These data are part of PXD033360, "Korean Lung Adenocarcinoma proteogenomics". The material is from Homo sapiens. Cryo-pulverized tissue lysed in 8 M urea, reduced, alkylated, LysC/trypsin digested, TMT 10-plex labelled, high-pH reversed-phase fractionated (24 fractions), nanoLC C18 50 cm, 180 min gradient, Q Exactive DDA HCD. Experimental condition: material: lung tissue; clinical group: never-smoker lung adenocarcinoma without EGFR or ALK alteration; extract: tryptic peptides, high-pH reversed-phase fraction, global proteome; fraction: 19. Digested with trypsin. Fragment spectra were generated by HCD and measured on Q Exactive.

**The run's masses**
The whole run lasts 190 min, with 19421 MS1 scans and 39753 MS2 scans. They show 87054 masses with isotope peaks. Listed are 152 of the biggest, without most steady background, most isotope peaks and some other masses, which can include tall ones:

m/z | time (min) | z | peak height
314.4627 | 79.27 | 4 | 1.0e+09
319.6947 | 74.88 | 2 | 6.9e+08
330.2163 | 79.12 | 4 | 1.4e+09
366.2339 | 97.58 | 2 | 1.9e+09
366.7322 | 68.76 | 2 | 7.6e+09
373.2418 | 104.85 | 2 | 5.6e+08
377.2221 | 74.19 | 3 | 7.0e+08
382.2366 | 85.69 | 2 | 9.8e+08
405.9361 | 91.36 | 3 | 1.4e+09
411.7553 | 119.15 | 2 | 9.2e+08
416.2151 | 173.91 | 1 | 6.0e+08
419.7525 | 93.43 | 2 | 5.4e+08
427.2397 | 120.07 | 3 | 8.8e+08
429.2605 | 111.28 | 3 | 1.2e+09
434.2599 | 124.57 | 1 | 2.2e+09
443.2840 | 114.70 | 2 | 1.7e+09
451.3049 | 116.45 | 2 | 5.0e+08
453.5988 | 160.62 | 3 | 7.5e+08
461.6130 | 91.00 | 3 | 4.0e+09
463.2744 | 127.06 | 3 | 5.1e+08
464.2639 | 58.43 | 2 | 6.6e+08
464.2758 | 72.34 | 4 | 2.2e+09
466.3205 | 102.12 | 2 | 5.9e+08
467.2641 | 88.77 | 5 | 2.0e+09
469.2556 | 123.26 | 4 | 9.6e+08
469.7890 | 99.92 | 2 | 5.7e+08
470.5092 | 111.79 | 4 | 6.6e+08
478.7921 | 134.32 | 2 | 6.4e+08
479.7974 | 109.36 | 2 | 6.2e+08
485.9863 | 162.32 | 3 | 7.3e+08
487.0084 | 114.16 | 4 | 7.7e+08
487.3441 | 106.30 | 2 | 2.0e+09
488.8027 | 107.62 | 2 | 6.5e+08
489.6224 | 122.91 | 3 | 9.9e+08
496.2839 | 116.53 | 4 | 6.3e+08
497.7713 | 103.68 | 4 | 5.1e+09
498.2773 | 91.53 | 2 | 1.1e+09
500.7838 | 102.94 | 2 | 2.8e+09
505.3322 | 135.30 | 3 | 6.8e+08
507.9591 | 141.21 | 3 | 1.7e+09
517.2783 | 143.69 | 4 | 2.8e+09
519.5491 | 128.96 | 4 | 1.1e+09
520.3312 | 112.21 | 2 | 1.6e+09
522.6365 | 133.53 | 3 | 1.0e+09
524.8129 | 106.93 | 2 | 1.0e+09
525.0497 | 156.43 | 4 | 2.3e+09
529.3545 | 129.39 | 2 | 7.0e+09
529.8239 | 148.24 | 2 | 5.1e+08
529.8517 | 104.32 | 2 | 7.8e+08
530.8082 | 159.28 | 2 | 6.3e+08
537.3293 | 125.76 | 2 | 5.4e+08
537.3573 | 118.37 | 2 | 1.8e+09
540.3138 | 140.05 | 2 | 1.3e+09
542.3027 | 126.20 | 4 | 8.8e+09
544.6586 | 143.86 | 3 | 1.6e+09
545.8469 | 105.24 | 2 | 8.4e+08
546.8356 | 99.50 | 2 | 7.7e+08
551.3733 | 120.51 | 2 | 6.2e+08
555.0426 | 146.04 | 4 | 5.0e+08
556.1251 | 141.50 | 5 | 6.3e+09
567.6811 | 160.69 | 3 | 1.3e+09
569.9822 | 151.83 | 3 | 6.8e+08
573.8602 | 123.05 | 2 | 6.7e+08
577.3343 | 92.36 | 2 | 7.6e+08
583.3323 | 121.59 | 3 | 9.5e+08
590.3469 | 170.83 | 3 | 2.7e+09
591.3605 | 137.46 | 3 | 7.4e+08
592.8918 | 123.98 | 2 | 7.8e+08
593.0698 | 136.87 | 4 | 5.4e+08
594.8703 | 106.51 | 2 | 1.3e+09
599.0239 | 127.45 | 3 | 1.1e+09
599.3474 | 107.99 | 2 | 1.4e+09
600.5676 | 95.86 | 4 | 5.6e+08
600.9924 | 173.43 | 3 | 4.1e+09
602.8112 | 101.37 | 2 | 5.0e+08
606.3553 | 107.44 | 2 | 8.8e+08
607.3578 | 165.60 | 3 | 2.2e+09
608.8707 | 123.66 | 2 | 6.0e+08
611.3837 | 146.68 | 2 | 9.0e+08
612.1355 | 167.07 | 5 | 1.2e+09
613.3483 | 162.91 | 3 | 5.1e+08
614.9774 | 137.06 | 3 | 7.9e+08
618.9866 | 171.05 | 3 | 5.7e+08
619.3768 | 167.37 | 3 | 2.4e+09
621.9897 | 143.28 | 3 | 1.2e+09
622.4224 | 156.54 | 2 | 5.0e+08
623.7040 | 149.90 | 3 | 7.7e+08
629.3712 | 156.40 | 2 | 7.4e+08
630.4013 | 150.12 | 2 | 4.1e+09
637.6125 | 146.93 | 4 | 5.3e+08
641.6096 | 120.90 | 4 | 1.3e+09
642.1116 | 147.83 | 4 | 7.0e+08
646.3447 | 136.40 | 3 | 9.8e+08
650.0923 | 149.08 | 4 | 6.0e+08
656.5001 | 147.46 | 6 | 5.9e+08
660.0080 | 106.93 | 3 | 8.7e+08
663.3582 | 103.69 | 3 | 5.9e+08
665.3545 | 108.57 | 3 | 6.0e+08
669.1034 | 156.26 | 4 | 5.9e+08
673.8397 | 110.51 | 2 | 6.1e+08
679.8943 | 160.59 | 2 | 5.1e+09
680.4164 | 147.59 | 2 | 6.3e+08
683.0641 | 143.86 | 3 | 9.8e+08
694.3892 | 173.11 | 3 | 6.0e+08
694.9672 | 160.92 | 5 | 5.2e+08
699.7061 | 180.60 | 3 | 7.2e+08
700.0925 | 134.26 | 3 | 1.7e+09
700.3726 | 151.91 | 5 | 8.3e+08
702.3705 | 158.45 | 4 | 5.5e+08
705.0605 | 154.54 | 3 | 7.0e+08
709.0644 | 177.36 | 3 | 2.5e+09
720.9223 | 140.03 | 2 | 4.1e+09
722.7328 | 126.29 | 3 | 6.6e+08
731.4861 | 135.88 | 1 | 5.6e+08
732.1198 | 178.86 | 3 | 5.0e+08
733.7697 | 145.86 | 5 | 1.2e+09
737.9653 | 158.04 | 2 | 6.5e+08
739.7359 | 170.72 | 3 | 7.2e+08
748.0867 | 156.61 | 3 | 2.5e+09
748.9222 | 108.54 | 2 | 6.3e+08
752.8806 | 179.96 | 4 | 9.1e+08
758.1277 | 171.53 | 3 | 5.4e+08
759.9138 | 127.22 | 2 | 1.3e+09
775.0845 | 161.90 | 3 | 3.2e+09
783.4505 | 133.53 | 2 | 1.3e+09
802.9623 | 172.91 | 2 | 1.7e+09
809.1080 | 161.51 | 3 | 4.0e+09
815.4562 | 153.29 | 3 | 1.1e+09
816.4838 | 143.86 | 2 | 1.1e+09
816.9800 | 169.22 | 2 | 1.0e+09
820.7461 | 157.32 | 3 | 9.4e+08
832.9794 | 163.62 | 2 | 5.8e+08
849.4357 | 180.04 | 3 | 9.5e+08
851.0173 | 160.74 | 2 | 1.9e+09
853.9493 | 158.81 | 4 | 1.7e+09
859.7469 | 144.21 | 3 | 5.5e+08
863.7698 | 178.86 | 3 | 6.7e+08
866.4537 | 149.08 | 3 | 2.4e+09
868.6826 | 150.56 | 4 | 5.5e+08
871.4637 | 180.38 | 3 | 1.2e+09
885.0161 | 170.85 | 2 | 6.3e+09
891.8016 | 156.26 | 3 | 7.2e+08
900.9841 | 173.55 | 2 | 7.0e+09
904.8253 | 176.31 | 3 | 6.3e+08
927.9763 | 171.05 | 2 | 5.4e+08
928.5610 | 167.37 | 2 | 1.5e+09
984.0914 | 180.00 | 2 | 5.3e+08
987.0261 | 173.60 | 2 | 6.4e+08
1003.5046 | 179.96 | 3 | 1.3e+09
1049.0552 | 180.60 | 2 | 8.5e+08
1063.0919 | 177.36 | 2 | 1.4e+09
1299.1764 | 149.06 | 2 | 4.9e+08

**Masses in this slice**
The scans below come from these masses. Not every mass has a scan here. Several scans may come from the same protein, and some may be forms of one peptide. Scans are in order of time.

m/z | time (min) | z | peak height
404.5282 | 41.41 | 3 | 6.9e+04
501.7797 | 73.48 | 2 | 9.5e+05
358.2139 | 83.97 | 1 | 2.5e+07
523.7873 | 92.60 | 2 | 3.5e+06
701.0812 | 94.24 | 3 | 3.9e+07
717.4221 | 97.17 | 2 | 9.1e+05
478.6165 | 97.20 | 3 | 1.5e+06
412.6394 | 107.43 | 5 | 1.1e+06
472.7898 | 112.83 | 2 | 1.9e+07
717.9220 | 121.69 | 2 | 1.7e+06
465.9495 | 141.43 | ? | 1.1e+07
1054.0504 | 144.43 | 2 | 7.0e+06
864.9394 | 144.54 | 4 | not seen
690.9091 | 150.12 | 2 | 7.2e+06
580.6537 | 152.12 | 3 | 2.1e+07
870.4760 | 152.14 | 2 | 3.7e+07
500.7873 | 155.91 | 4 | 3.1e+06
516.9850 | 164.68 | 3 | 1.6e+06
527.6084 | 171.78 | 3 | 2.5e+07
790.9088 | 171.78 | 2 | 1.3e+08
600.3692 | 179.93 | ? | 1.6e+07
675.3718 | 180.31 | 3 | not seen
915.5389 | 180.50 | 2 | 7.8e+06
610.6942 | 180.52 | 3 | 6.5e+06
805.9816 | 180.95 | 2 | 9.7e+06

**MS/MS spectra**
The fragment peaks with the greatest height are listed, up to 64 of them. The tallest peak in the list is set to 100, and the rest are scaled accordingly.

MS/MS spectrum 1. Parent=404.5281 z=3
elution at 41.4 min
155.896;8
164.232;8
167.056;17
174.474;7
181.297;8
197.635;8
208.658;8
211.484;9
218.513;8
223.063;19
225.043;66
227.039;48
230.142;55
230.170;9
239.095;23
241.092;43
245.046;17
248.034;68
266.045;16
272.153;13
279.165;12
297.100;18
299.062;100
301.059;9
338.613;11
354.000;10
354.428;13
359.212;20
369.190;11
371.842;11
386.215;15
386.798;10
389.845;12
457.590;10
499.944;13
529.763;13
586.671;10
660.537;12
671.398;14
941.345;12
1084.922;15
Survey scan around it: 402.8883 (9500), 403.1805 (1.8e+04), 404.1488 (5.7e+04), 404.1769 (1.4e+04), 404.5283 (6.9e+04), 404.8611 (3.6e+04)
Best match: not identified

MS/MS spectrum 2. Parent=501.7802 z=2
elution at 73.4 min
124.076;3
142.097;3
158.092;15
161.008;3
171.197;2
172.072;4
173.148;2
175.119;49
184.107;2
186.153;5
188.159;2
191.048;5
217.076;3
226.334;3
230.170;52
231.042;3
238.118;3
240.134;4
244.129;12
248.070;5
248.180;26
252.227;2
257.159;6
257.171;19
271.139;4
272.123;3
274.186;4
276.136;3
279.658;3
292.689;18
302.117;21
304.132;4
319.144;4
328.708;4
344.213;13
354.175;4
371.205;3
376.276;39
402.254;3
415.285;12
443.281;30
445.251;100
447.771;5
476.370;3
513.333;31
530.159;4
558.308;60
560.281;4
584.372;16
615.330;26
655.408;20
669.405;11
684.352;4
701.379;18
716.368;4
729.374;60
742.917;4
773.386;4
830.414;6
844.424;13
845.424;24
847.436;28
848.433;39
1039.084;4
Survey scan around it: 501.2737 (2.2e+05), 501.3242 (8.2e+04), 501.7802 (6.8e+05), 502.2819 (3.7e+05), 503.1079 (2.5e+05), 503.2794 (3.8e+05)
Best match: [TMT6plex]-GGVDGNVR (99%)
Source protein: WD repeat-containing protein 1 (WDR1, O75083)
Assignments:
124.076;3 <n/a>
142.097;3 <n/a>
158.092;15 <y1-NH3>
161.008;3 <n/a>
171.197;2 <n/a>
172.072;4 <internal GN>
173.148;2 <n/a>
175.119;49 <y1>
184.107;2 <n/a>
186.153;5 <n/a>
188.159;2 <n/a>
191.048;5 <n/a>
217.076;3 <n/a>
226.334;3 <n/a>
230.170;52 <cleaved tag>
231.042;3 <n/a>
238.118;3 <n/a>
240.134;4 <n/a>
244.129;12 <n/a>
248.070;5 <n/a>
248.180;26 <n/a>
252.227;2 <n/a>
257.159;6 <y2-NH3>
257.171;19 <n/a>
271.139;4 <internal GNV>
272.123;3 <internal GVD>
274.186;4 <y2>
276.136;3 <n/a>
279.658;3 <n/a>
292.689;18 <n/a>
302.117;21 <n/a>
304.132;4 <n/a>
319.144;4 <n/a>
328.708;4 <n/a>
344.213;13 <b2>
354.175;4 <n/a>
371.205;3 <y3-NH3>
376.276;39 <n/a>
402.254;3 <n/a>
415.285;12 <a3>
443.281;30 <b3>
445.251;100 <y4>
447.771;5 <n/a>
476.370;3 <n/a>
513.333;31 <n/a>
530.159;4 <n/a>
558.308;60 <b4>
560.281;4 <y5>
584.372;16 <n/a>
615.330;26 <b5>
655.408;20 <n/a>
669.405;11 <n/a>
684.352;4 <n/a>
701.379;18 <a6>
716.368;4 <y7>
729.374;60 <b6>
742.917;4 <n/a>
773.386;4 <n/a>
830.414;6 <n/a>
844.424;13 <n/a>
845.424;24 <n/a>
847.436;28 <n/a>
848.433;39 <n/a>
1039.084;4 <n/a>

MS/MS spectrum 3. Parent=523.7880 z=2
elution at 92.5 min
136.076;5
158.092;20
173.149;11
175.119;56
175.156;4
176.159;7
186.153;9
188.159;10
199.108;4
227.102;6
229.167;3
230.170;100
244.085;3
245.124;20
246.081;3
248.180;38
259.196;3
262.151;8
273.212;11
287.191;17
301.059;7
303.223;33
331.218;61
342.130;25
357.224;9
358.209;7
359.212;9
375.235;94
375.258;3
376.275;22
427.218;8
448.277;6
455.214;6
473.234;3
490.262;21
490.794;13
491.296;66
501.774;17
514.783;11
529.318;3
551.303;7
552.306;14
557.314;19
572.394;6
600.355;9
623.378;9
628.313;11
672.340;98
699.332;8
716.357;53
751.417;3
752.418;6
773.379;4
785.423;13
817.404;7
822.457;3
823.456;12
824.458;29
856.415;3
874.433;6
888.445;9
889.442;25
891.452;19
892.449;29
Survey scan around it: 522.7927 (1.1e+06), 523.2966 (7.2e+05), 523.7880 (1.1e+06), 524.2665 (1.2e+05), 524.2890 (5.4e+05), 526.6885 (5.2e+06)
Best match: [TMT6plex]-TPEDLSR (99%)
Source protein: Mitotic spindle assembly checkpoint protein MAD1 (MAD1L1, Q9Y6D9)
Assignments:
136.076;5 <n/a>
158.092;20 <y1-NH3>
173.149;11 <n/a>
175.119;56 <y1>
175.156;4 <n/a>
176.159;7 <n/a>
186.153;9 <n/a>
188.159;10 <n/a>
199.108;4 <internal PE-CO>
227.102;6 <internal PE>
229.167;3 <n/a>
230.170;100 <cleaved tag>
244.085;3 <n/a>
245.124;20 <y2-NH3>
246.081;3 <n/a>
248.180;38 <n/a>
259.196;3 <n/a>
262.151;8 <y2>
273.212;11 <n/a>
287.191;17 <n/a>
301.059;7 <n/a>
303.223;33 <a1>
331.218;61 <b1>
342.130;25 <internal PED>
357.224;9 <y3-H2O>
358.209;7 <y3-NH3>
359.212;9 <n/a>
375.235;94 <y3>
375.258;3 <n/a>
376.275;22 <n/a>
427.218;8 <n/a>
448.277;6 <n/a>
455.214;6 <internal PEDL>
473.234;3 <y4-NH3>
490.262;21 <y4>
490.794;13 <n/a>
491.296;66 <n/a>
501.774;17 <n/a>
514.783;11 <prec-H2O++>
529.318;3 <a3>
551.303;7 <n/a>
552.306;14 <n/a>
557.314;19 <b3>
572.394;6 <n/a>
600.355;9 <n/a>
623.378;9 <n/a>
628.313;11 <n/a>
672.340;98 <b4>
699.332;8 <y6-NH3>
716.357;53 <y6>
751.417;3 <n/a>
752.418;6 <n/a>
773.379;4 <n/a>
785.423;13 <b5>
817.404;7 <n/a>
822.457;3 <n/a>
823.456;12 <n/a>
824.458;29 <n/a>
856.415;3 <n/a>
874.433;6 <n/a>
888.445;9 <n/a>
889.442;25 <n/a>
891.452;19 <n/a>
892.449;29 <n/a>

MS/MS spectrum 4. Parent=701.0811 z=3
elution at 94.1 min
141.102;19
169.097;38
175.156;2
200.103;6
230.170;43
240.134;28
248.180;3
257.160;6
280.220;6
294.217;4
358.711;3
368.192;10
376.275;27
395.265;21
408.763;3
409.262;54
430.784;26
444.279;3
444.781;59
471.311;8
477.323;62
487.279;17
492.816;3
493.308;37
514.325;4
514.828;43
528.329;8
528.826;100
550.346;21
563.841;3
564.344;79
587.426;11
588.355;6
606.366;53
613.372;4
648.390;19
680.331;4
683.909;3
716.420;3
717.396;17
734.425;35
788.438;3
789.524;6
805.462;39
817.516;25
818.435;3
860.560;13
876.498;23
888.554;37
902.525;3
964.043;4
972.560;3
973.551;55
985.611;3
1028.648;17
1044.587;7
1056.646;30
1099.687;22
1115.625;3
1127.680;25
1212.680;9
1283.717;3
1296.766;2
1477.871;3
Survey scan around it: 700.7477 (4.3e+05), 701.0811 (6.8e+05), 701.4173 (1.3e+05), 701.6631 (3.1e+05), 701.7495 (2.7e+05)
Best match: unknown

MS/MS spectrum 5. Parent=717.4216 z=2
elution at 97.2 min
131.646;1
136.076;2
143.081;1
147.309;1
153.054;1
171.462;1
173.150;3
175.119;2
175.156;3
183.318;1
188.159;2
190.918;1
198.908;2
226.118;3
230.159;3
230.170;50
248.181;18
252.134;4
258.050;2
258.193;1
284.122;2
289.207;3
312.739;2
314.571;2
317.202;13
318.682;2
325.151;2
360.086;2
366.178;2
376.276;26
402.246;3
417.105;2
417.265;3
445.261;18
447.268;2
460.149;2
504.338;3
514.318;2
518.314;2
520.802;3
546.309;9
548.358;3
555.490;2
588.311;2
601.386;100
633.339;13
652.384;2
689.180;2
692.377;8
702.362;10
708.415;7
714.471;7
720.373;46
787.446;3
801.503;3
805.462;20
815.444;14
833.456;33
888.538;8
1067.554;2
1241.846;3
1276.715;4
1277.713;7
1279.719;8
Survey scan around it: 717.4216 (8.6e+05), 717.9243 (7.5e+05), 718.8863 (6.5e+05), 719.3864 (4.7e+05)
Best match: [TMT6plex]-SQTSSIPQK[TMT6plex] (99%)
Source protein: Ubiquitin-associated protein 2-like (UBAP2L, Q14157)
Assignments:
131.646;1 <n/a>
136.076;2 <n/a>
143.081;1 <n/a>
147.309;1 <n/a>
153.054;1 <n/a>
171.462;1 <n/a>
173.150;3 <n/a>
175.119;2 <n/a>
175.156;3 <n/a>
183.318;1 <n/a>
188.159;2 <n/a>
190.918;1 <n/a>
198.908;2 <n/a>
226.118;3 <internal PQ>
230.159;3 <n/a>
230.170;50 <cleaved tag>
248.181;18 <n/a>
252.134;4 <n/a>
258.050;2 <n/a>
258.193;1 <n/a>
284.122;2 <n/a>
289.207;3 <a1>
312.739;2 <n/a>
314.571;2 <n/a>
317.202;13 <b1>
318.682;2 <n/a>
325.151;2 <n/a>
360.086;2 <n/a>
366.178;2 <n/a>
376.276;26 <y1>
402.246;3 <n/a>
417.105;2 <n/a>
417.265;3 <a2>
445.261;18 <b2>
447.268;2 <n/a>
460.149;2 <n/a>
504.338;3 <y2>
514.318;2 <n/a>
518.314;2 <a3>
520.802;3 <n/a>
546.309;9 <b3>
548.358;3 <n/a>
555.490;2 <n/a>
588.311;2 <n/a>
601.386;100 <y3>
633.339;13 <b4>
652.384;2 <n/a>
689.180;2 <n/a>
692.377;8 <a5>
702.362;10 <b5-H2O>
708.415;7 <prec-H2O++>
714.471;7 <y4>
720.373;46 <b5>
787.446;3 <n/a>
801.503;3 <y5>
805.462;20 <a6>
815.444;14 <b6-H2O>
833.456;33 <b6>
888.538;8 <y6>
1067.554;2 <n/a>
1241.846;3 <n/a>
1276.715;4 <n/a>
1277.713;7 <n/a>
1279.719;8 <n/a>

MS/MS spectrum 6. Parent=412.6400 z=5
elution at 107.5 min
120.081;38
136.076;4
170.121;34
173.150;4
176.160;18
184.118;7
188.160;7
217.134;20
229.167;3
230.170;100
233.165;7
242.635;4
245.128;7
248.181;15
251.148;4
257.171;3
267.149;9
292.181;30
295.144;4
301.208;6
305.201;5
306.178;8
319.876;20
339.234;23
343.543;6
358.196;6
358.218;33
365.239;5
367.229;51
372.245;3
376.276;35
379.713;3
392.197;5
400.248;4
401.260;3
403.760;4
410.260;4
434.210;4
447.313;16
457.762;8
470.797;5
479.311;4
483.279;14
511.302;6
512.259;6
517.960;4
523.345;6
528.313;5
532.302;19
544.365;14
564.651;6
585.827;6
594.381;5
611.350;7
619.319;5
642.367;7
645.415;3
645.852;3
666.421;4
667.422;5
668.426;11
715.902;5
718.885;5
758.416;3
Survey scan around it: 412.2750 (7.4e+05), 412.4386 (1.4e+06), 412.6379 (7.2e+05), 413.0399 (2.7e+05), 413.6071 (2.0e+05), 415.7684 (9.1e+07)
Best match: [TMT6plex]-HPFFLDDRRTPAK[TMT6plex] as its M+1 isotope (99%)
Source protein: Acid ceramidase (ASAH1, Q13510)
Assignments:
120.081;38 <Imm-F>
136.076;4 <n/a>
170.121;34 <n/a>
173.150;4 <n/a>
176.160;18 <n/a>
184.118;7 <b1++>
188.160;7 <n/a>
217.134;20 <internal PF-CO>
229.167;3 <n/a>
230.170;100 <cleaved tag>
233.165;7 <n/a>
242.635;4 <n/a>
245.128;7 <internal PF>
248.181;15 <n/a>
251.148;4 <n/a>
257.171;3 <n/a>
267.149;9 <internal FF-CO>
292.181;30 <n/a>
295.144;4 <internal FF>
301.208;6 <n/a>
305.201;5 <n/a>
306.178;8 <b3++>
319.876;20 <y6+++>
339.234;23 <a1>
343.543;6 <n/a>
358.196;6 <n/a>
358.218;33 <y7+++>
365.239;5 <n/a>
367.229;51 <b1>
372.245;3 <n/a>
376.276;35 <y1>
379.713;3 <b4++>
392.197;5 <internal PFF>
400.248;4 <n/a>
401.260;3 <y5++>
403.760;4 <n/a>
410.260;4 <n/a>
434.210;4 <n/a>
447.313;16 <y2>
457.762;8 <n/a>
470.797;5 <y6-NH3++>
479.311;4 <y6++>
483.279;14 <y10+++>
511.302;6 <n/a>
512.259;6 <n/a>
517.960;4 <n/a>
523.345;6 <n/a>
528.313;5 <y7-NH3++>
532.302;19 <y11+++>
544.365;14 <y3>
564.651;6 <y12+++>
585.827;6 <y8-NH3++>
594.381;5 <n/a>
611.350;7 <b3>
619.319;5 <n/a>
642.367;7 <y9-NH3++>
645.415;3 <y4>
645.852;3 <n/a>
666.421;4 <n/a>
667.422;5 <n/a>
668.426;11 <n/a>
715.902;5 <y10-NH3++>
718.885;5 <n/a>
758.416;3 <b4>

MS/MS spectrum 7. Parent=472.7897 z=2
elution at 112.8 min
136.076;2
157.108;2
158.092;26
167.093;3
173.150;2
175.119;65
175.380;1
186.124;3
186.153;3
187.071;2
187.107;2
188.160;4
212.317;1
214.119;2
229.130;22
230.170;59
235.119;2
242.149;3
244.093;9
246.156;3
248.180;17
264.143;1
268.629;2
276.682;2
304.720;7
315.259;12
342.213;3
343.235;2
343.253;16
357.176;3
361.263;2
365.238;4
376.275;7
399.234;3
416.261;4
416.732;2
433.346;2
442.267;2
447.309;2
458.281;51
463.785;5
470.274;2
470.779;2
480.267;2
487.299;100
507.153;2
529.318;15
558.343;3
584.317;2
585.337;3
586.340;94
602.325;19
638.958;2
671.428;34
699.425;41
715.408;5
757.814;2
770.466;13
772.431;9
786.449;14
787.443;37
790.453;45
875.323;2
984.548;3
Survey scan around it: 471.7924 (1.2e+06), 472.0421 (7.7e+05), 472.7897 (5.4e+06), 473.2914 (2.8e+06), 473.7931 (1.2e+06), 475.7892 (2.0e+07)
Best match: [TMT6plex]-LDAGLAR (99%)
Source protein: Large ribosomal subunit protein uL18 (RPL5, P46777) (or a close relative)
Assignments:
136.076;2 <n/a>
157.108;2 <y1-H2O>
158.092;26 <y1-NH3>
167.093;3 <n/a>
173.150;2 <n/a>
175.119;65 <y1>
175.380;1 <n/a>
186.124;3 <n/a>
186.153;3 <n/a>
187.071;2 <internal DA>
187.107;2 <n/a>
188.160;4 <n/a>
212.317;1 <n/a>
214.119;2 <n/a>
229.130;22 <y2-NH3>
230.170;59 <cleaved tag>
235.119;2 <n/a>
242.149;3 <internal AGL>
244.093;9 <internal DAG>
246.156;3 <y2>
248.180;17 <n/a>
264.143;1 <n/a>
268.629;2 <n/a>
276.682;2 <n/a>
304.720;7 <n/a>
315.259;12 <a1>
342.213;3 <y3-NH3>
343.235;2 <n/a>
343.253;16 <b1>
357.176;3 <internal DAGL>
361.263;2 <n/a>
365.238;4 <n/a>
376.275;7 <n/a>
399.234;3 <y4-NH3>
416.261;4 <y4>
416.732;2 <n/a>
433.346;2 <n/a>
442.267;2 <n/a>
447.309;2 <n/a>
458.281;51 <b2>
463.785;5 <prec-H2O++>
470.274;2 <y5-NH3>
470.779;2 <n/a>
480.267;2 <n/a>
487.299;100 <y5>
507.153;2 <n/a>
529.318;15 <b3>
558.343;3 <a4>
584.317;2 <y6-H2O>
585.337;3 <n/a>
586.340;94 <b4>
602.325;19 <y6>
638.958;2 <n/a>
671.428;34 <a5>
699.425;41 <b5>
715.408;5 <n/a>
757.814;2 <n/a>
770.466;13 <b6>
772.431;9 <n/a>
786.449;14 <n/a>
787.443;37 <n/a>
790.453;45 <n/a>
875.323;2 <n/a>
984.548;3 <n/a>

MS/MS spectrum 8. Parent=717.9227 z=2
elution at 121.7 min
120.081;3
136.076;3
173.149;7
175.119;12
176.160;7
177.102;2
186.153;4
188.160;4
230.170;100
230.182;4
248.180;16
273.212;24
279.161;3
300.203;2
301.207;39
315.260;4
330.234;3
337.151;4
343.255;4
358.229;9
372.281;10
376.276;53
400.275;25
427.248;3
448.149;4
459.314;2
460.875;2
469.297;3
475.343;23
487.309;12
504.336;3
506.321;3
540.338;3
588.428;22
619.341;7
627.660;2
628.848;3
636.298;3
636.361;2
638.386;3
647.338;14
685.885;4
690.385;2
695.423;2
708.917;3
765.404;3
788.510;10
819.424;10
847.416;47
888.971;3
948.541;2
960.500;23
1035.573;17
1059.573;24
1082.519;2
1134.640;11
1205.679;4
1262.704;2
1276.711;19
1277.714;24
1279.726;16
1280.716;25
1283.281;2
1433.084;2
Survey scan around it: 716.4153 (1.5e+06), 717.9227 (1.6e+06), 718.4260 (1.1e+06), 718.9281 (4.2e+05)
Best match: [TMT6plex]-AVSC[Carbamidomethyl]AEIVK[TMT6plex] (99%)
Source protein: Ribonuclease P protein subunit p25-like protein (RPP25L, Q8N5L8)
Assignments:
120.081;3 <n/a>
136.076;3 <n/a>
173.149;7 <n/a>
175.119;12 <n/a>
176.160;7 <n/a>
177.102;2 <n/a>
186.153;4 <n/a>
188.160;4 <n/a>
230.170;100 <cleaved tag>
230.182;4 <n/a>
248.180;16 <n/a>
273.212;24 <a1>
279.161;3 <n/a>
300.203;2 <n/a>
301.207;39 <b1>
315.260;4 <n/a>
330.234;3 <n/a>
337.151;4 <n/a>
343.255;4 <n/a>
358.229;9 <n/a>
372.281;10 <a2>
376.276;53 <y1>
400.275;25 <b2>
427.248;3 <n/a>
448.149;4 <internal SC[Carbamidomethyl]AE>
459.314;2 <a3>
460.875;2 <n/a>
469.297;3 <b3-H2O>
475.343;23 <y2>
487.309;12 <b3>
504.336;3 <n/a>
506.321;3 <n/a>
540.338;3 <n/a>
588.428;22 <y3>
619.341;7 <a4>
627.660;2 <n/a>
628.848;3 <n/a>
636.298;3 <n/a>
636.361;2 <n/a>
638.386;3 <n/a>
647.338;14 <b4>
685.885;4 <n/a>
690.385;2 <n/a>
695.423;2 <n/a>
708.917;3 <prec-H2O++>
765.404;3 <n/a>
788.510;10 <y5>
819.424;10 <a6>
847.416;47 <b6>
888.971;3 <n/a>
948.541;2 <y6>
960.500;23 <b7>
1035.573;17 <y7>
1059.573;24 <b8>
1082.519;2 <n/a>
1134.640;11 <y8>
1205.679;4 <n/a>
1262.704;2 <n/a>
1276.711;19 <n/a>
1277.714;24 <n/a>
1279.726;16 <n/a>
1280.716;25 <n/a>
1283.281;2 <n/a>
1433.084;2 <n/a>

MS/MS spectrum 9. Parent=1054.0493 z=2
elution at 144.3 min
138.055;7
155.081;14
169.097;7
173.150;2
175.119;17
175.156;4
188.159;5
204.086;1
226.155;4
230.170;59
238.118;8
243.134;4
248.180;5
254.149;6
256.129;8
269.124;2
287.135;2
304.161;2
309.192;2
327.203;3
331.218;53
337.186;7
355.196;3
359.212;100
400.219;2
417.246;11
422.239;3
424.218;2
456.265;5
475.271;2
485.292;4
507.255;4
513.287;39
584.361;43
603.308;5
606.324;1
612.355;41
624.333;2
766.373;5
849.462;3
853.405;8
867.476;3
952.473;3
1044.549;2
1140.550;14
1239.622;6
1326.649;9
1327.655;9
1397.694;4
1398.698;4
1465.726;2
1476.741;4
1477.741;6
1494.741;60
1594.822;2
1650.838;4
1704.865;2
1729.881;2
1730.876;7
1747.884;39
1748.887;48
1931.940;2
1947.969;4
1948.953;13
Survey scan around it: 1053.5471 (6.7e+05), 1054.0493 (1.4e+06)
Best match: [TMT6plex]-EPGVPASVSTVSYGELER as its M+1 isotope (99%)
Source protein: Isoform 2 of Myosin-14 (MYH14, Q7Z406-2)
Assignments:
138.055;7 <n/a>
155.081;14 <internal PG>
169.097;7 <internal PA>
173.150;2 <n/a>
175.119;17 <y1>
175.156;4 <n/a>
188.159;5 <n/a>
204.086;1 <n/a>
226.155;4 <n/a>
230.170;59 <cleaved tag>
238.118;8 <internal PAS-H2O>
243.134;4 <internal EL>
248.180;5 <n/a>
254.149;6 <internal PGV>
256.129;8 <internal PAS>
269.124;2 <n/a>
287.135;2 <y2-NH3>
304.161;2 <y2>
309.192;2 <n/a>
327.203;3 <n/a>
331.218;53 <a1>
337.186;7 <n/a>
355.196;3 <internal VPAS>
359.212;100 <b1>
400.219;2 <y3-NH3>
417.246;11 <y3>
422.239;3 <internal PGVPA>
424.218;2 <n/a>
456.265;5 <b2>
475.271;2 <n/a>
485.292;4 <a3>
507.255;4 <n/a>
513.287;39 <b3>
584.361;43 <a4>
603.308;5 <y5>
606.324;1 <n/a>
612.355;41 <b4>
624.333;2 <n/a>
766.373;5 <y6>
849.462;3 <b7-H2O>
853.405;8 <y7>
867.476;3 <b7>
952.473;3 <y8>
1044.549;2 <prec-H2O++>
1140.550;14 <y10>
1239.622;6 <y11>
1326.649;9 <y12>
1327.655;9 <y12 M+1>
1397.694;4 <y13>
1398.698;4 <y13 M+1>
1465.726;2 <n/a>
1476.741;4 <y14-H2O>
1477.741;6 <y14-H2O M+1>
1494.741;60 <y14>
1594.822;2 <n/a>
1650.838;4 <y16>
1704.865;2 <n/a>
1729.881;2 <y17-H2O>
1730.876;7 <y17-H2O M+1>
1747.884;39 <y17>
1748.887;48 <y17 M+1>
1931.940;2 <n/a>
1947.969;4 <n/a>
1948.953;13 <n/a>

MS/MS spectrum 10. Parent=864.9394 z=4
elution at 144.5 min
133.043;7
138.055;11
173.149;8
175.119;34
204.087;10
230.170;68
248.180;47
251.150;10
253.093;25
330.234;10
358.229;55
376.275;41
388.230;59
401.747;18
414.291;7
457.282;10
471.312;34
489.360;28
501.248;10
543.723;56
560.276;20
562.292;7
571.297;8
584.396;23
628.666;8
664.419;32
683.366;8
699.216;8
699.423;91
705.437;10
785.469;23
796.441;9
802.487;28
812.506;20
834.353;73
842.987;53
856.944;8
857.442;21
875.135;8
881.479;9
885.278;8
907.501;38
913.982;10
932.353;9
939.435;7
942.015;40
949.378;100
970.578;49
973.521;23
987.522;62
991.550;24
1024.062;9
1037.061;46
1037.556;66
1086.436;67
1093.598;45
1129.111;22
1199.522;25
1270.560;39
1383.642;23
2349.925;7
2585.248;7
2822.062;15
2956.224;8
Best match: [TMT6plex]-QLIDITGK[TMT6plex]NQDEC[Carbamidomethyl]VIALHDC[Carbamidomethyl]NGDVNR as its M+1 isotope (99%)
Source protein: Ubiquitin-associated protein 2-like (UBAP2L, Q14157)
Assignments:
133.043;7 <Imm-C(cam)>
138.055;11 <n/a>
173.149;8 <n/a>
175.119;34 <y1>
204.087;10 <n/a>
230.170;68 <cleaved tag>
248.180;47 <n/a>
251.150;10 <internal LH>
253.093;25 <internal HD>
330.234;10 <a1>
358.229;55 <b1>
376.275;41 <n/a>
388.230;59 <y3>
401.747;18 <n/a>
414.291;7 <n/a>
457.282;10 <n/a>
471.312;34 <b2>
489.360;28 <n/a>
501.248;10 <n/a>
543.723;56 <y9++>
560.276;20 <y5>
562.292;7 <n/a>
571.297;8 <n/a>
584.396;23 <b3>
628.666;8 <n/a>
664.419;32 <b8++>
683.366;8 <n/a>
699.216;8 <n/a>
699.423;91 <b4>
705.437;10 <n/a>
785.469;23 <b10++>
796.441;9 <n/a>
802.487;28 <n/a>
812.506;20 <b5>
834.353;73 <y7>
842.987;53 <b11++>
856.944;8 <n/a>
857.442;21 <n/a>
875.135;8 <n/a>
881.479;9 <n/a>
885.278;8 <n/a>
907.501;38 <b12++>
913.982;10 <n/a>
932.353;9 <y8-NH3>
939.435;7 <n/a>
942.015;40 <n/a>
949.378;100 <y8>
970.578;49 <b7>
973.521;23 <n/a>
987.522;62 <b13++>
991.550;24 <n/a>
1024.062;9 <n/a>
1037.061;46 <b14++>
1037.556;66 <b14++ M+1>
1086.436;67 <y9>
1093.598;45 <b15++>
1129.111;22 <b16++>
1199.522;25 <y10>
1270.560;39 <y11>
1383.642;23 <y12>
2349.925;7 <n/a>
2585.248;7 <n/a>
2822.062;15 <n/a>
2956.224;8 <n/a>

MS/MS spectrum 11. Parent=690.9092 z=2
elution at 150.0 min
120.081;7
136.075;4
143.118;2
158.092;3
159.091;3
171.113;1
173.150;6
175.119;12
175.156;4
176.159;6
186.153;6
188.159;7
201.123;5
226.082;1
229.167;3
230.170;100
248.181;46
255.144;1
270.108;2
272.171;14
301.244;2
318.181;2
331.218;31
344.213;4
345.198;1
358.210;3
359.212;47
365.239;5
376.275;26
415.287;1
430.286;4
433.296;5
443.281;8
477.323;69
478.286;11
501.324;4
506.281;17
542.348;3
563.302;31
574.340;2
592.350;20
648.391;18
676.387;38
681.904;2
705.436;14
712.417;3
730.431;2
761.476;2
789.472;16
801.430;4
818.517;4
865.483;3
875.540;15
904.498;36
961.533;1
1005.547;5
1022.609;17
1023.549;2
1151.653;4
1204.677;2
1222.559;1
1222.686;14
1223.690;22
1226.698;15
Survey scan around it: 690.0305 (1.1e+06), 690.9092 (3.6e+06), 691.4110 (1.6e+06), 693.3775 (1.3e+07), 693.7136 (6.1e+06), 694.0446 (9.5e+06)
Best match: [TMT6plex]-EFGLIDTK[TMT6plex] (99%)
Source protein: MOB kinase activator 3A (MOB3A, Q96BX8)
Assignments:
120.081;7 <Imm-F>
136.075;4 <n/a>
143.118;2 <internal GL-CO>
158.092;3 <n/a>
159.091;3 <n/a>
171.113;1 <internal GL>
173.150;6 <n/a>
175.119;12 <n/a>
175.156;4 <n/a>
176.159;6 <n/a>
186.153;6 <n/a>
188.159;7 <n/a>
201.123;5 <n/a>
226.082;1 <n/a>
229.167;3 <n/a>
230.170;100 <cleaved tag>
248.181;46 <n/a>
255.144;1 <n/a>
270.108;2 <n/a>
272.171;14 <n/a>
301.244;2 <n/a>
318.181;2 <internal FGL>
331.218;31 <a1>
344.213;4 <y4-H2O++>
345.198;1 <n/a>
358.210;3 <n/a>
359.212;47 <b1>
365.239;5 <n/a>
376.275;26 <y1>
415.287;1 <n/a>
430.286;4 <n/a>
433.296;5 <n/a>
443.281;8 <n/a>
477.323;69 <y2>
478.286;11 <a2>
501.324;4 <n/a>
506.281;17 <b2>
542.348;3 <n/a>
563.302;31 <b3>
574.340;2 <y3-H2O>
592.350;20 <y3>
648.391;18 <a4>
676.387;38 <b4>
681.904;2 <prec-H2O++>
705.436;14 <y4>
712.417;3 <n/a>
730.431;2 <n/a>
761.476;2 <a5>
789.472;16 <b5>
801.430;4 <n/a>
818.517;4 <y5>
865.483;3 <n/a>
875.540;15 <y6>
904.498;36 <b6>
961.533;1 <n/a>
1005.547;5 <b7>
1022.609;17 <y7>
1023.549;2 <n/a>
1151.653;4 <n/a>
1204.677;2 <n/a>
1222.559;1 <n/a>
1222.686;14 <n/a>
1223.690;22 <n/a>
1226.698;15 <n/a>

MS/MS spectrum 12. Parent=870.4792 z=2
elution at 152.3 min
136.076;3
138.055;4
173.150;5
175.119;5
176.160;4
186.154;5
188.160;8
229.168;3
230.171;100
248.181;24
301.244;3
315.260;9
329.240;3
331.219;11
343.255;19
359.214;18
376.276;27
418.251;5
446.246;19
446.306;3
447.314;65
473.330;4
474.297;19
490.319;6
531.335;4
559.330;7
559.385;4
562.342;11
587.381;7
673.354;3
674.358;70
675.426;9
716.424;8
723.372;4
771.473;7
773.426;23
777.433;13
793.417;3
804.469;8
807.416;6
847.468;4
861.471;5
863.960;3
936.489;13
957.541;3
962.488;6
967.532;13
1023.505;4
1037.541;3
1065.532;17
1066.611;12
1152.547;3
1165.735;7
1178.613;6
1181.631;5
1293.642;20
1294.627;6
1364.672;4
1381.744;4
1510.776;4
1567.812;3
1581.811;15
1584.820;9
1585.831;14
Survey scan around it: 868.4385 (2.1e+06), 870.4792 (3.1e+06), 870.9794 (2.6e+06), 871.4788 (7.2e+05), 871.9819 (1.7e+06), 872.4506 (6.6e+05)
Best match: [TMT6plex]-ESLDVYELDAK[TMT6plex] (99%)
Source protein: Acid ceramidase (ASAH1, Q13510)
Assignments:
136.076;3 <Imm-Y>
138.055;4 <n/a>
173.150;5 <n/a>
175.119;5 <n/a>
176.160;4 <n/a>
186.154;5 <n/a>
188.160;8 <n/a>
229.168;3 <n/a>
230.171;100 <cleaved tag>
248.181;24 <n/a>
301.244;3 <n/a>
315.260;9 <n/a>
329.240;3 <n/a>
331.219;11 <a1>
343.255;19 <n/a>
359.214;18 <b1>
376.276;27 <y1>
418.251;5 <a2>
446.246;19 <b2>
446.306;3 <n/a>
447.314;65 <y2>
473.330;4 <n/a>
474.297;19 <n/a>
490.319;6 <n/a>
531.335;4 <a3>
559.330;7 <b3>
559.385;4 <n/a>
562.342;11 <y3>
587.381;7 <n/a>
673.354;3 <n/a>
674.358;70 <b4>
675.426;9 <y4>
716.424;8 <n/a>
723.372;4 <n/a>
771.473;7 <n/a>
773.426;23 <b5>
777.433;13 <n/a>
793.417;3 <n/a>
804.469;8 <y5>
807.416;6 <n/a>
847.468;4 <n/a>
861.471;5 <prec-H2O++>
863.960;3 <n/a>
936.489;13 <b6>
957.541;3 <n/a>
962.488;6 <n/a>
967.532;13 <y6>
1023.505;4 <n/a>
1037.541;3 <a7>
1065.532;17 <b7>
1066.611;12 <n/a>
1152.547;3 <n/a>
1165.735;7 <n/a>
1178.613;6 <b8>
1181.631;5 <y8>
1293.642;20 <b9>
1294.627;6 <n/a>
1364.672;4 <b10>
1381.744;4 <y10>
1510.776;4 <n/a>
1567.812;3 <n/a>
1581.811;15 <n/a>
1584.820;9 <n/a>
1585.831;14 <n/a>

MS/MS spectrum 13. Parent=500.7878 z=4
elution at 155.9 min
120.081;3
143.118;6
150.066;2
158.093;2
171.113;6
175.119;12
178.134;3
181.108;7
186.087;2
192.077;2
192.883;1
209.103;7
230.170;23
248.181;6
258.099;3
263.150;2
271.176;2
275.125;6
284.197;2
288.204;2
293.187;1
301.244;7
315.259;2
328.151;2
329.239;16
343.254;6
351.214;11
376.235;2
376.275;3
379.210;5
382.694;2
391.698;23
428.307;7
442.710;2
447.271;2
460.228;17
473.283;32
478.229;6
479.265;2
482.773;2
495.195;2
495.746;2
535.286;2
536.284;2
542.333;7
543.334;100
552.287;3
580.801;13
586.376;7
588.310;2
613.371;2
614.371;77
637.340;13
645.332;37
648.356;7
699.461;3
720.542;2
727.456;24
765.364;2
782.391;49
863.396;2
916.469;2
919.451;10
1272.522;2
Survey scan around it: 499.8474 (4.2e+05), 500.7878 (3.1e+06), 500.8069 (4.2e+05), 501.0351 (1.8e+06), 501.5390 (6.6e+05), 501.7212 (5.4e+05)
Best match: [TMT6plex]-VVDAILGLAHHGN[Deamidated]GQLR (98%)
Source protein: Probable cysteine--tRNA ligase, mitochondrial (CARS2, Q9HA77)
Assignments:
120.081;3 <n/a>
143.118;6 <internal LG-CO>
150.066;2 <n/a>
158.093;2 <y1-NH3>
171.113;6 <internal LG>
175.119;12 <y1>
178.134;3 <n/a>
181.108;7 <internal AH-CO>
186.087;2 <internal GQ>
192.077;2 <n/a>
192.883;1 <n/a>
209.103;7 <internal AH>
230.170;23 <cleaved tag>
248.181;6 <n/a>
258.099;3 <n/a>
263.150;2 <n/a>
271.176;2 <y2-NH3>
275.125;6 <internal HH>
284.197;2 <internal ILG>
288.204;2 <y2>
293.187;1 <n/a>
301.244;7 <a1>
315.259;2 <n/a>
328.151;2 <n/a>
329.239;16 <b1>
343.254;6 <n/a>
351.214;11 <n/a>
376.235;2 <n/a>
376.275;3 <n/a>
379.210;5 <internal GLAH>
382.694;2 <n/a>
391.698;23 <y7++>
428.307;7 <b2>
442.710;2 <n/a>
447.271;2 <n/a>
460.228;17 <y8++>
473.283;32 <y4>
478.229;6 <n/a>
479.265;2 <n/a>
482.773;2 <n/a>
495.195;2 <n/a>
495.746;2 <y9++>
535.286;2 <n/a>
536.284;2 <n/a>
542.333;7 <n/a>
543.334;100 <b3>
552.287;3 <y10++>
580.801;13 <y11++>
586.376;7 <a4>
588.310;2 <y5>
613.371;2 <n/a>
614.371;77 <b4>
637.340;13 <y12++>
645.332;37 <y6>
648.356;7 <n/a>
699.461;3 <a5>
720.542;2 <n/a>
727.456;24 <b5>
765.364;2 <y7-NH3>
782.391;49 <y7>
863.396;2 <n/a>
916.469;2 <n/a>
919.451;10 <y8>
1272.522;2 <n/a>

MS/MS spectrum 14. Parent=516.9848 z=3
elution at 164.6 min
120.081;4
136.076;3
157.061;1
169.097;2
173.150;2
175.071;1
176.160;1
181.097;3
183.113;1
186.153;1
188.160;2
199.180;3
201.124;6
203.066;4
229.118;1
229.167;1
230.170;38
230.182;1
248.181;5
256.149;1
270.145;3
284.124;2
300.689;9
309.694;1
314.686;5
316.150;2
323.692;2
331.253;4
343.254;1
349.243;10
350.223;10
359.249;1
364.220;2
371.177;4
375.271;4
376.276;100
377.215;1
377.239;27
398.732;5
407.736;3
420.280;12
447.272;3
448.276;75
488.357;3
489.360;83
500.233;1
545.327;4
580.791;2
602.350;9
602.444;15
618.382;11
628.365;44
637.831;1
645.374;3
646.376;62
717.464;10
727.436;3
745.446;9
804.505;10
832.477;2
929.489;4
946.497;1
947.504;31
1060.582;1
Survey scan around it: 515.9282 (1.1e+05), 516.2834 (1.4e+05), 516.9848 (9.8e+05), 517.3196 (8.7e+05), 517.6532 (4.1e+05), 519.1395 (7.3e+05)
Best match: [TMT6plex]-FAPTVSDLLK[TMT6plex] (99%)
Source protein: Putative protein SNX29P2 (SNX29P2, Q8IUI4) (or a close relative)
Assignments:
120.081;4 <Imm-F>
136.076;3 <n/a>
157.061;1 <n/a>
169.097;2 <internal AP>
173.150;2 <n/a>
175.071;1 <internal SD-CO>
176.160;1 <n/a>
181.097;3 <n/a>
183.113;1 <internal TV-H2O>
186.153;1 <n/a>
188.160;2 <n/a>
199.180;3 <n/a>
201.124;6 <internal TV>
203.066;4 <internal SD>
229.118;1 <internal DL>
229.167;1 <n/a>
230.170;38 <cleaved tag>
230.182;1 <n/a>
248.181;5 <n/a>
256.149;1 <n/a>
270.145;3 <internal APT>
284.124;2 <n/a>
300.689;9 <n/a>
309.694;1 <n/a>
314.686;5 <n/a>
316.150;2 <internal SDL>
323.692;2 <n/a>
331.253;4 <n/a>
343.254;1 <n/a>
349.243;10 <a1>
350.223;10 <n/a>
359.249;1 <y1-NH3>
364.220;2 <n/a>
371.177;4 <n/a>
375.271;4 <n/a>
376.276;100 <y1>
377.215;1 <n/a>
377.239;27 <b1>
398.732;5 <n/a>
407.736;3 <n/a>
420.280;12 <a2>
447.272;3 <n/a>
448.276;75 <b2>
488.357;3 <n/a>
489.360;83 <y2>
500.233;1 <internal PTVSD>
545.327;4 <b3>
580.791;2 <n/a>
602.350;9 <n/a>
602.444;15 <y3>
618.382;11 <a4>
628.365;44 <b4-H2O>
637.831;1 <n/a>
645.374;3 <n/a>
646.376;62 <b4>
717.464;10 <y4>
727.436;3 <b5-H2O>
745.446;9 <b5>
804.505;10 <y5>
832.477;2 <b6>
929.489;4 <b7-H2O>
946.497;1 <n/a>
947.504;31 <b7>
1060.582;1 <b8>

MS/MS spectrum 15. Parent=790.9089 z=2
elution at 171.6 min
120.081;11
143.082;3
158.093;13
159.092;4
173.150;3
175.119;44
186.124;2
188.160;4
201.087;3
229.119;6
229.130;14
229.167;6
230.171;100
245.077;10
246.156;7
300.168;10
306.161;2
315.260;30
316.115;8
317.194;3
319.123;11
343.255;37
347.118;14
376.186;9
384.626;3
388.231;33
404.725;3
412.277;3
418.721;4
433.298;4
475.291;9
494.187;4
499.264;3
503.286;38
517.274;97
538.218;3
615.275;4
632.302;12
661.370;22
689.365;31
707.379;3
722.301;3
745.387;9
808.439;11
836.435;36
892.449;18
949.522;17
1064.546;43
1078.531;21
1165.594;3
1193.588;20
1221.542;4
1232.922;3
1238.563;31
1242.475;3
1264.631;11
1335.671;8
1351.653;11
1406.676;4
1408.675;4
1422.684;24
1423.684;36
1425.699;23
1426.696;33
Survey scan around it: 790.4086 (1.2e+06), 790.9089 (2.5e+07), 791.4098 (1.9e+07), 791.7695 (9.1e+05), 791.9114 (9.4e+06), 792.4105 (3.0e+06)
Best match: [TMT6plex]-LC[Carbamidomethyl]WFLDEAAAR (99%)
Source protein: 6-phosphogluconolactonase (PGLS, O95336)
Assignments:
120.081;11 <Imm-F>
143.082;3 <internal AA>
158.093;13 <y1-NH3>
159.092;4 <Imm-W>
173.150;3 <n/a>
175.119;44 <y1>
186.124;2 <n/a>
188.160;4 <n/a>
201.087;3 <internal EA>
229.119;6 <internal LD>
229.130;14 <y2-NH3>
229.167;6 <n/a>
230.171;100 <cleaved tag>
245.077;10 <internal DE>
246.156;7 <y2>
300.168;10 <y3-NH3>
306.161;2 <n/a>
315.260;30 <a1>
316.115;8 <internal DEA>
317.194;3 <y3>
319.123;11 <internal C[Carbamidomethyl]W-CO>
343.255;37 <b1>
347.118;14 <internal C[Carbamidomethyl]W>
376.186;9 <internal FLD>
384.626;3 <n/a>
388.231;33 <y4>
404.725;3 <n/a>
412.277;3 <n/a>
418.721;4 <n/a>
433.298;4 <n/a>
475.291;9 <a2>
494.187;4 <internal C[Carbamidomethyl]WF>
499.264;3 <y5-H2O>
503.286;38 <b2>
517.274;97 <y5>
538.218;3 <n/a>
615.275;4 <y6-NH3>
632.302;12 <y6>
661.370;22 <a3>
689.365;31 <b3>
707.379;3 <n/a>
722.301;3 <n/a>
745.387;9 <y7>
808.439;11 <a4>
836.435;36 <b4>
892.449;18 <y8>
949.522;17 <b5>
1064.546;43 <b6>
1078.531;21 <y9>
1165.594;3 <a7>
1193.588;20 <b7>
1221.542;4 <y10-NH3>
1232.922;3 <n/a>
1238.563;31 <y10>
1242.475;3 <n/a>
1264.631;11 <b8>
1335.671;8 <b9>
1351.653;11 <n/a>
1406.676;4 <n/a>
1408.675;4 <n/a>
1422.684;24 <n/a>
1423.684;36 <n/a>
1425.699;23 <n/a>
1426.696;33 <n/a>

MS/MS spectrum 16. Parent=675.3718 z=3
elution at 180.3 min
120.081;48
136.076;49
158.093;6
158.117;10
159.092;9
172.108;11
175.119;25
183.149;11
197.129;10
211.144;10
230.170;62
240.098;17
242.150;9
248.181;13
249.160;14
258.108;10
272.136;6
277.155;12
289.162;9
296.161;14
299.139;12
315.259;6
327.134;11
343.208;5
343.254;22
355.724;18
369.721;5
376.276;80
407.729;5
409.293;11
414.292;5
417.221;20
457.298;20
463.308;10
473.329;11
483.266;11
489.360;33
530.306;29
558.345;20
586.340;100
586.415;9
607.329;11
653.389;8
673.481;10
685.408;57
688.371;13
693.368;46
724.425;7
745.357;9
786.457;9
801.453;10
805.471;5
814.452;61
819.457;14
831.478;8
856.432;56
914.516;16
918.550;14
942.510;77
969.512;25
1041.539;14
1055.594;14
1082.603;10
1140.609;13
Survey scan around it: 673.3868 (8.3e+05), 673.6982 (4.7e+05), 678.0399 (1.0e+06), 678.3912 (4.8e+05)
Best match: [TMT6plex]-LNEVEQLLYYLQNR (99%)
Source protein: Kinesin-associated protein 3 (KIFAP3, Q92845)
Assignments:
120.081;48 <n/a>
136.076;49 <Imm-Y>
158.093;6 <y1-NH3>
158.117;10 <n/a>
159.092;9 <n/a>
172.108;11 <n/a>
175.119;25 <y1>
183.149;11 <n/a>
197.129;10 <n/a>
211.144;10 <n/a>
230.170;62 <cleaved tag>
240.098;17 <internal EQ-H2O>
242.150;9 <internal QL>
248.181;13 <n/a>
249.160;14 <internal LY-CO>
258.108;10 <internal EQ>
272.136;6 <y2-NH3>
277.155;12 <internal LY>
289.162;9 <y2>
296.161;14 <n/a>
299.139;12 <internal YY-CO>
315.259;6 <a1>
327.134;11 <internal YY>
343.208;5 <n/a>
343.254;22 <b1>
355.724;18 <n/a>
369.721;5 <n/a>
376.276;80 <n/a>
407.729;5 <n/a>
409.293;11 <n/a>
414.292;5 <n/a>
417.221;20 <y3>
457.298;20 <b2>
463.308;10 <n/a>
473.329;11 <n/a>
483.266;11 <n/a>
489.360;33 <n/a>
530.306;29 <y4>
558.345;20 <a3>
586.340;100 <b3>
586.415;9 <n/a>
607.329;11 <n/a>
653.389;8 <n/a>
673.481;10 <n/a>
685.408;57 <b4>
688.371;13 <n/a>
693.368;46 <y5>
724.425;7 <n/a>
745.357;9 <n/a>
786.457;9 <a5>
801.453;10 <n/a>
805.471;5 <n/a>
814.452;61 <b5>
819.457;14 <n/a>
831.478;8 <n/a>
856.432;56 <y6>
914.516;16 <a6>
918.550;14 <n/a>
942.510;77 <b6>
969.512;25 <y7>
1041.539;14 <n/a>
1055.594;14 <b7>
1082.603;10 <y8>
1140.609;13 <n/a>

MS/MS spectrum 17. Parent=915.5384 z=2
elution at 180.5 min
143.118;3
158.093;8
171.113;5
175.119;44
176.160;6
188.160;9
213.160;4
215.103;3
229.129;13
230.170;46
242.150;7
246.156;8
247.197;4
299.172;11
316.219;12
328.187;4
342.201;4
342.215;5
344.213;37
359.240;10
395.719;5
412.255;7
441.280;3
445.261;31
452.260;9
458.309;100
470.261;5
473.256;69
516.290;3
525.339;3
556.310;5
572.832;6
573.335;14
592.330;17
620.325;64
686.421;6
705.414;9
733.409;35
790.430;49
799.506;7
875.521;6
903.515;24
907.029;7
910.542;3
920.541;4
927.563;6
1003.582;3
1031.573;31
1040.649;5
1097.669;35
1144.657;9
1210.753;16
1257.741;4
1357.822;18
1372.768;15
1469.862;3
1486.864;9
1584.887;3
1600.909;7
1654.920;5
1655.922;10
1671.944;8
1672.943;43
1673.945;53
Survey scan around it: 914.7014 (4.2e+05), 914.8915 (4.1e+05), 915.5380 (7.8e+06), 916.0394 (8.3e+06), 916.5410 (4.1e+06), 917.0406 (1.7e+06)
Best match: [TMT6plex]-NEFIGLQLLDVLAR (99%)
Source protein: Inverted formin-2 (INF2, Q27J81)
Assignments:
143.118;3 <internal IG-CO>
158.093;8 <y1-NH3>
171.113;5 <internal IG>
175.119;44 <y1>
176.160;6 <n/a>
188.160;9 <n/a>
213.160;4 <internal VL>
215.103;3 <internal DV>
229.129;13 <y2-NH3>
230.170;46 <cleaved tag>
242.150;7 <internal LQ>
246.156;8 <y2>
247.197;4 <n/a>
299.172;11 <internal GLQ>
316.219;12 <a1>
328.187;4 <internal LDV>
342.201;4 <internal LLD>
342.215;5 <y3-NH3>
344.213;37 <b1>
359.240;10 <y3>
395.719;5 <n/a>
412.255;7 <internal IGLQ>
441.280;3 <y4-NH3>
445.261;31 <a2>
452.260;9 <n/a>
458.309;100 <y4>
470.261;5 <internal QLLD>
473.256;69 <b2>
516.290;3 <n/a>
525.339;3 <n/a>
556.310;5 <y5-NH3>
572.832;6 <n/a>
573.335;14 <y5>
592.330;17 <a3>
620.325;64 <b3>
686.421;6 <y6>
705.414;9 <a4>
733.409;35 <b4>
790.430;49 <b5>
799.506;7 <y7>
875.521;6 <a6>
903.515;24 <b6>
907.029;7 <prec-NH3++>
910.542;3 <y8-NH3>
920.541;4 <n/a>
927.563;6 <y8>
1003.582;3 <a7>
1031.573;31 <b7>
1040.649;5 <y9>
1097.669;35 <y10>
1144.657;9 <b8>
1210.753;16 <y11>
1257.741;4 <b9>
1357.822;18 <y12>
1372.768;15 <b10>
1469.862;3 <n/a>
1486.864;9 <y13>
1584.887;3 <n/a>
1600.909;7 <n/a>
1654.920;5 <n/a>
1655.922;10 <n/a>
1671.944;8 <n/a>
1672.943;43 <n/a>
1673.945;53 <n/a>

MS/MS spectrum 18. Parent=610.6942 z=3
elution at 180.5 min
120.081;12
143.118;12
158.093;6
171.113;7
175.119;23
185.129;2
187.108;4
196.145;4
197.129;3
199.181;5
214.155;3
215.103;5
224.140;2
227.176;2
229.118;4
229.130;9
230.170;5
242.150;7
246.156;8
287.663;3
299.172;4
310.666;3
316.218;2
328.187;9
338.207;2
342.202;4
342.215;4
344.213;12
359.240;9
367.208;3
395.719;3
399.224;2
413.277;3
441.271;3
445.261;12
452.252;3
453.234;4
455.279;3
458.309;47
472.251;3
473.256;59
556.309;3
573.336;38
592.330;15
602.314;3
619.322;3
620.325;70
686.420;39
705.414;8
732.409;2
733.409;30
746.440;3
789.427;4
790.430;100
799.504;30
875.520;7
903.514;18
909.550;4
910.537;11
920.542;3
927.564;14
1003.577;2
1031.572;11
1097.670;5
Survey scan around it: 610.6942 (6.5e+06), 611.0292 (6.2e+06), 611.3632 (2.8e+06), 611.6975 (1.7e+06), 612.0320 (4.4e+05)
The same neutral mass as scan 17, in a different charge state and at about the same time. Recurring here: that scan's y2, y3, y4, y5, y6, y7, y8 and y10.
Best match: [TMT6plex]-NEFIGLQLLDVLAR (99%)
Source protein: Inverted formin-2 (INF2, Q27J81)
Assignments:
120.081;12 <Imm-F>
143.118;12 <internal IG-CO>
158.093;6 <y1-NH3>
171.113;7 <internal IG>
175.119;23 <y1>
185.129;2 <internal LA>
187.108;4 <internal DV-CO>
196.145;4 <n/a>
197.129;3 <n/a>
199.181;5 <internal LL-CO>
214.155;3 <internal LQ-CO>
215.103;5 <internal DV>
224.140;2 <n/a>
227.176;2 <internal LL>
229.118;4 <internal LD>
229.130;9 <y2-NH3>
230.170;5 <cleaved tag>
242.150;7 <internal LQ>
246.156;8 <y2>
287.663;3 <n/a>
299.172;4 <internal GLQ>
310.666;3 <n/a>
316.218;2 <a1>
328.187;9 <internal LDV>
338.207;2 <n/a>
342.202;4 <internal LLD>
342.215;4 <y3-NH3>
344.213;12 <b1>
359.240;9 <y3>
367.208;3 <n/a>
395.719;3 <n/a>
399.224;2 <internal DVLA>
413.277;3 <n/a>
441.271;3 <internal LLDV>
445.261;12 <a2>
452.252;3 <n/a>
453.234;4 <n/a>
455.279;3 <y8-H2O++>
458.309;47 <y4>
472.251;3 <n/a>
473.256;59 <b2>
556.309;3 <y5-NH3>
573.336;38 <y5>
592.330;15 <a3>
602.314;3 <b3-H2O>
619.322;3 <n/a>
620.325;70 <b3>
686.420;39 <y6>
705.414;8 <a4>
732.409;2 <n/a>
733.409;30 <b4>
746.440;3 <n/a>
789.427;4 <n/a>
790.430;100 <b5>
799.504;30 <y7>
875.520;7 <a6>
903.514;18 <b6>
909.550;4 <y8-H2O>
910.537;11 <y8-NH3>
920.542;3 <n/a>
927.564;14 <y8>
1003.577;2 <a7>
1031.572;11 <b7>
1097.670;5 <y10>

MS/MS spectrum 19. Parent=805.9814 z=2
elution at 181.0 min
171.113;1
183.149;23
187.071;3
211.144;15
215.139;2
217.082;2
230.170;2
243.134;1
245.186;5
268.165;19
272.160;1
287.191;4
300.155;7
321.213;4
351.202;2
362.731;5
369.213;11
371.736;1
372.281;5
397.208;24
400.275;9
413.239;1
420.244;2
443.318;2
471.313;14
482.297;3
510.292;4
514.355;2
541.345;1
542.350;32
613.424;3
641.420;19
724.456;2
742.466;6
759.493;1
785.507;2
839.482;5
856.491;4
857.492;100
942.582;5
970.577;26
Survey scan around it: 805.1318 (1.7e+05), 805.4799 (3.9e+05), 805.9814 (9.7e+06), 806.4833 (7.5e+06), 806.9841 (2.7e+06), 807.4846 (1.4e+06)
Best match: [TMT6plex]-GIAAVTDIPLGEII (99%)
Source protein: Acid ceramidase (ASAH1, Q13510)
Assignments:
171.113;1 <internal AV>
183.149;23 <internal IP-CO>
187.071;3 <internal GE>
211.144;15 <internal IP>
215.139;2 <internal EI-CO>
217.082;2 <internal TD>
230.170;2 <cleaved tag>
243.134;1 <internal EI>
245.186;5 <y2>
268.165;19 <internal PLG>
272.160;1 <internal AVT>
287.191;4 <b1>
300.155;7 <internal LGE>
321.213;4 <n/a>
351.202;2 <n/a>
362.731;5 <n/a>
369.213;11 <n/a>
371.736;1 <n/a>
372.281;5 <a2>
397.208;24 <internal PLGE>
400.275;9 <b2>
413.239;1 <y4-H2O>
420.244;2 <n/a>
443.318;2 <a3>
471.313;14 <b3>
482.297;3 <n/a>
510.292;4 <internal PLGEI>
514.355;2 <a4>
541.345;1 <n/a>
542.350;32 <b4>
613.424;3 <a5>
641.420;19 <b5>
724.456;2 <b6-H2O>
742.466;6 <b6>
759.493;1 <n/a>
785.507;2 <n/a>
839.482;5 <b7-H2O>
856.491;4 <n/a>
857.492;100 <b7>
942.582;5 <a8>
970.577;26 <b8>

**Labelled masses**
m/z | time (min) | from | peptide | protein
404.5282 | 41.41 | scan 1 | no label | -
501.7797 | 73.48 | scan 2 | [TMT6plex]-GGVDGNVR | WDR1
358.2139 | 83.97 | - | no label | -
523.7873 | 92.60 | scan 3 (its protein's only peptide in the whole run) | [TMT6plex]-TPEDLSR | MAD1L1 (rests on one peptide)
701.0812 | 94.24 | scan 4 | no label | -
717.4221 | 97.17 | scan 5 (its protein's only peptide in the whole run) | [TMT6plex]-SQTSSIPQK[TMT6plex] | UBAP2L (rests on one peptide)
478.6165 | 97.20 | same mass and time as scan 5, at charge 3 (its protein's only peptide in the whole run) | [TMT6plex]-SQTSSIPQK[TMT6plex] | UBAP2L (rests on one peptide)
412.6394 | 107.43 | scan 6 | [TMT6plex]-HPFFLDDRRTPAK[TMT6plex] as its M+1 isotope | ASAH1
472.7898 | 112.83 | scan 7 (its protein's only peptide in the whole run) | [TMT6plex]-LDAGLAR | RPL5 (or a close relative) (rests on one peptide)
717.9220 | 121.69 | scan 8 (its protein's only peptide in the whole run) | [TMT6plex]-AVSC[Carbamidomethyl]AEIVK[TMT6plex] | RPP25L (rests on one peptide)
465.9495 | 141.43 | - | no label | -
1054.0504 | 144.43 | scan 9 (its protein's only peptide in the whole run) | [TMT6plex]-EPGVPASVSTVSYGELER as its M+1 isotope | MYH14 (rests on one peptide)
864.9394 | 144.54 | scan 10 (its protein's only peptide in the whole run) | [TMT6plex]-QLIDITGK[TMT6plex]NQDEC[Carbamidomethyl]VIALHDC[Carbamidomethyl]NGDVNR as its M+1 isotope | UBAP2L (rests on one peptide)
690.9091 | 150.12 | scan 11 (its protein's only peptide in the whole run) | [TMT6plex]-EFGLIDTK[TMT6plex] | MOB3A (rests on one peptide)
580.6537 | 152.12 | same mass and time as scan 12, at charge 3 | [TMT6plex]-ESLDVYELDAK[TMT6plex] | ASAH1
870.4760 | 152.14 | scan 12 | [TMT6plex]-ESLDVYELDAK[TMT6plex] | ASAH1
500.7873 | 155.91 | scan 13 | [TMT6plex]-VVDAILGLAHHGN[Deamidated]GQLR | CARS2
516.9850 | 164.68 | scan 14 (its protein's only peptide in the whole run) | [TMT6plex]-FAPTVSDLLK[TMT6plex] | SNX29P2 (or a close relative) (rests on one peptide)
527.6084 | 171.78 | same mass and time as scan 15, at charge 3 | [TMT6plex]-LC[Carbamidomethyl]WFLDEAAAR | PGLS
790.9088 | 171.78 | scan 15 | [TMT6plex]-LC[Carbamidomethyl]WFLDEAAAR | PGLS
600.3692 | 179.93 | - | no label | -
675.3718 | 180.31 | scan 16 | [TMT6plex]-LNEVEQLLYYLQNR | KIFAP3
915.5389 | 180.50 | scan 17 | [TMT6plex]-NEFIGLQLLDVLAR | INF2
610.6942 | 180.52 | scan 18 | [TMT6plex]-NEFIGLQLLDVLAR | INF2
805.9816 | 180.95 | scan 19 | [TMT6plex]-GIAAVTDIPLGEII | ASAH1

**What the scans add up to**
- Scans 5 and 10: 2 peptides of Ubiquitin-associated protein 2-like (UBAP2L, Q14157). These scans cover residues 56-81 and 1063-1071 of its 1087 residues.
- Scans 6, 12 and 19: 3 peptides of Acid ceramidase (ASAH1, Q13510). These scans cover residues 118-131, 300-310 and 326-338 of its 395 residues.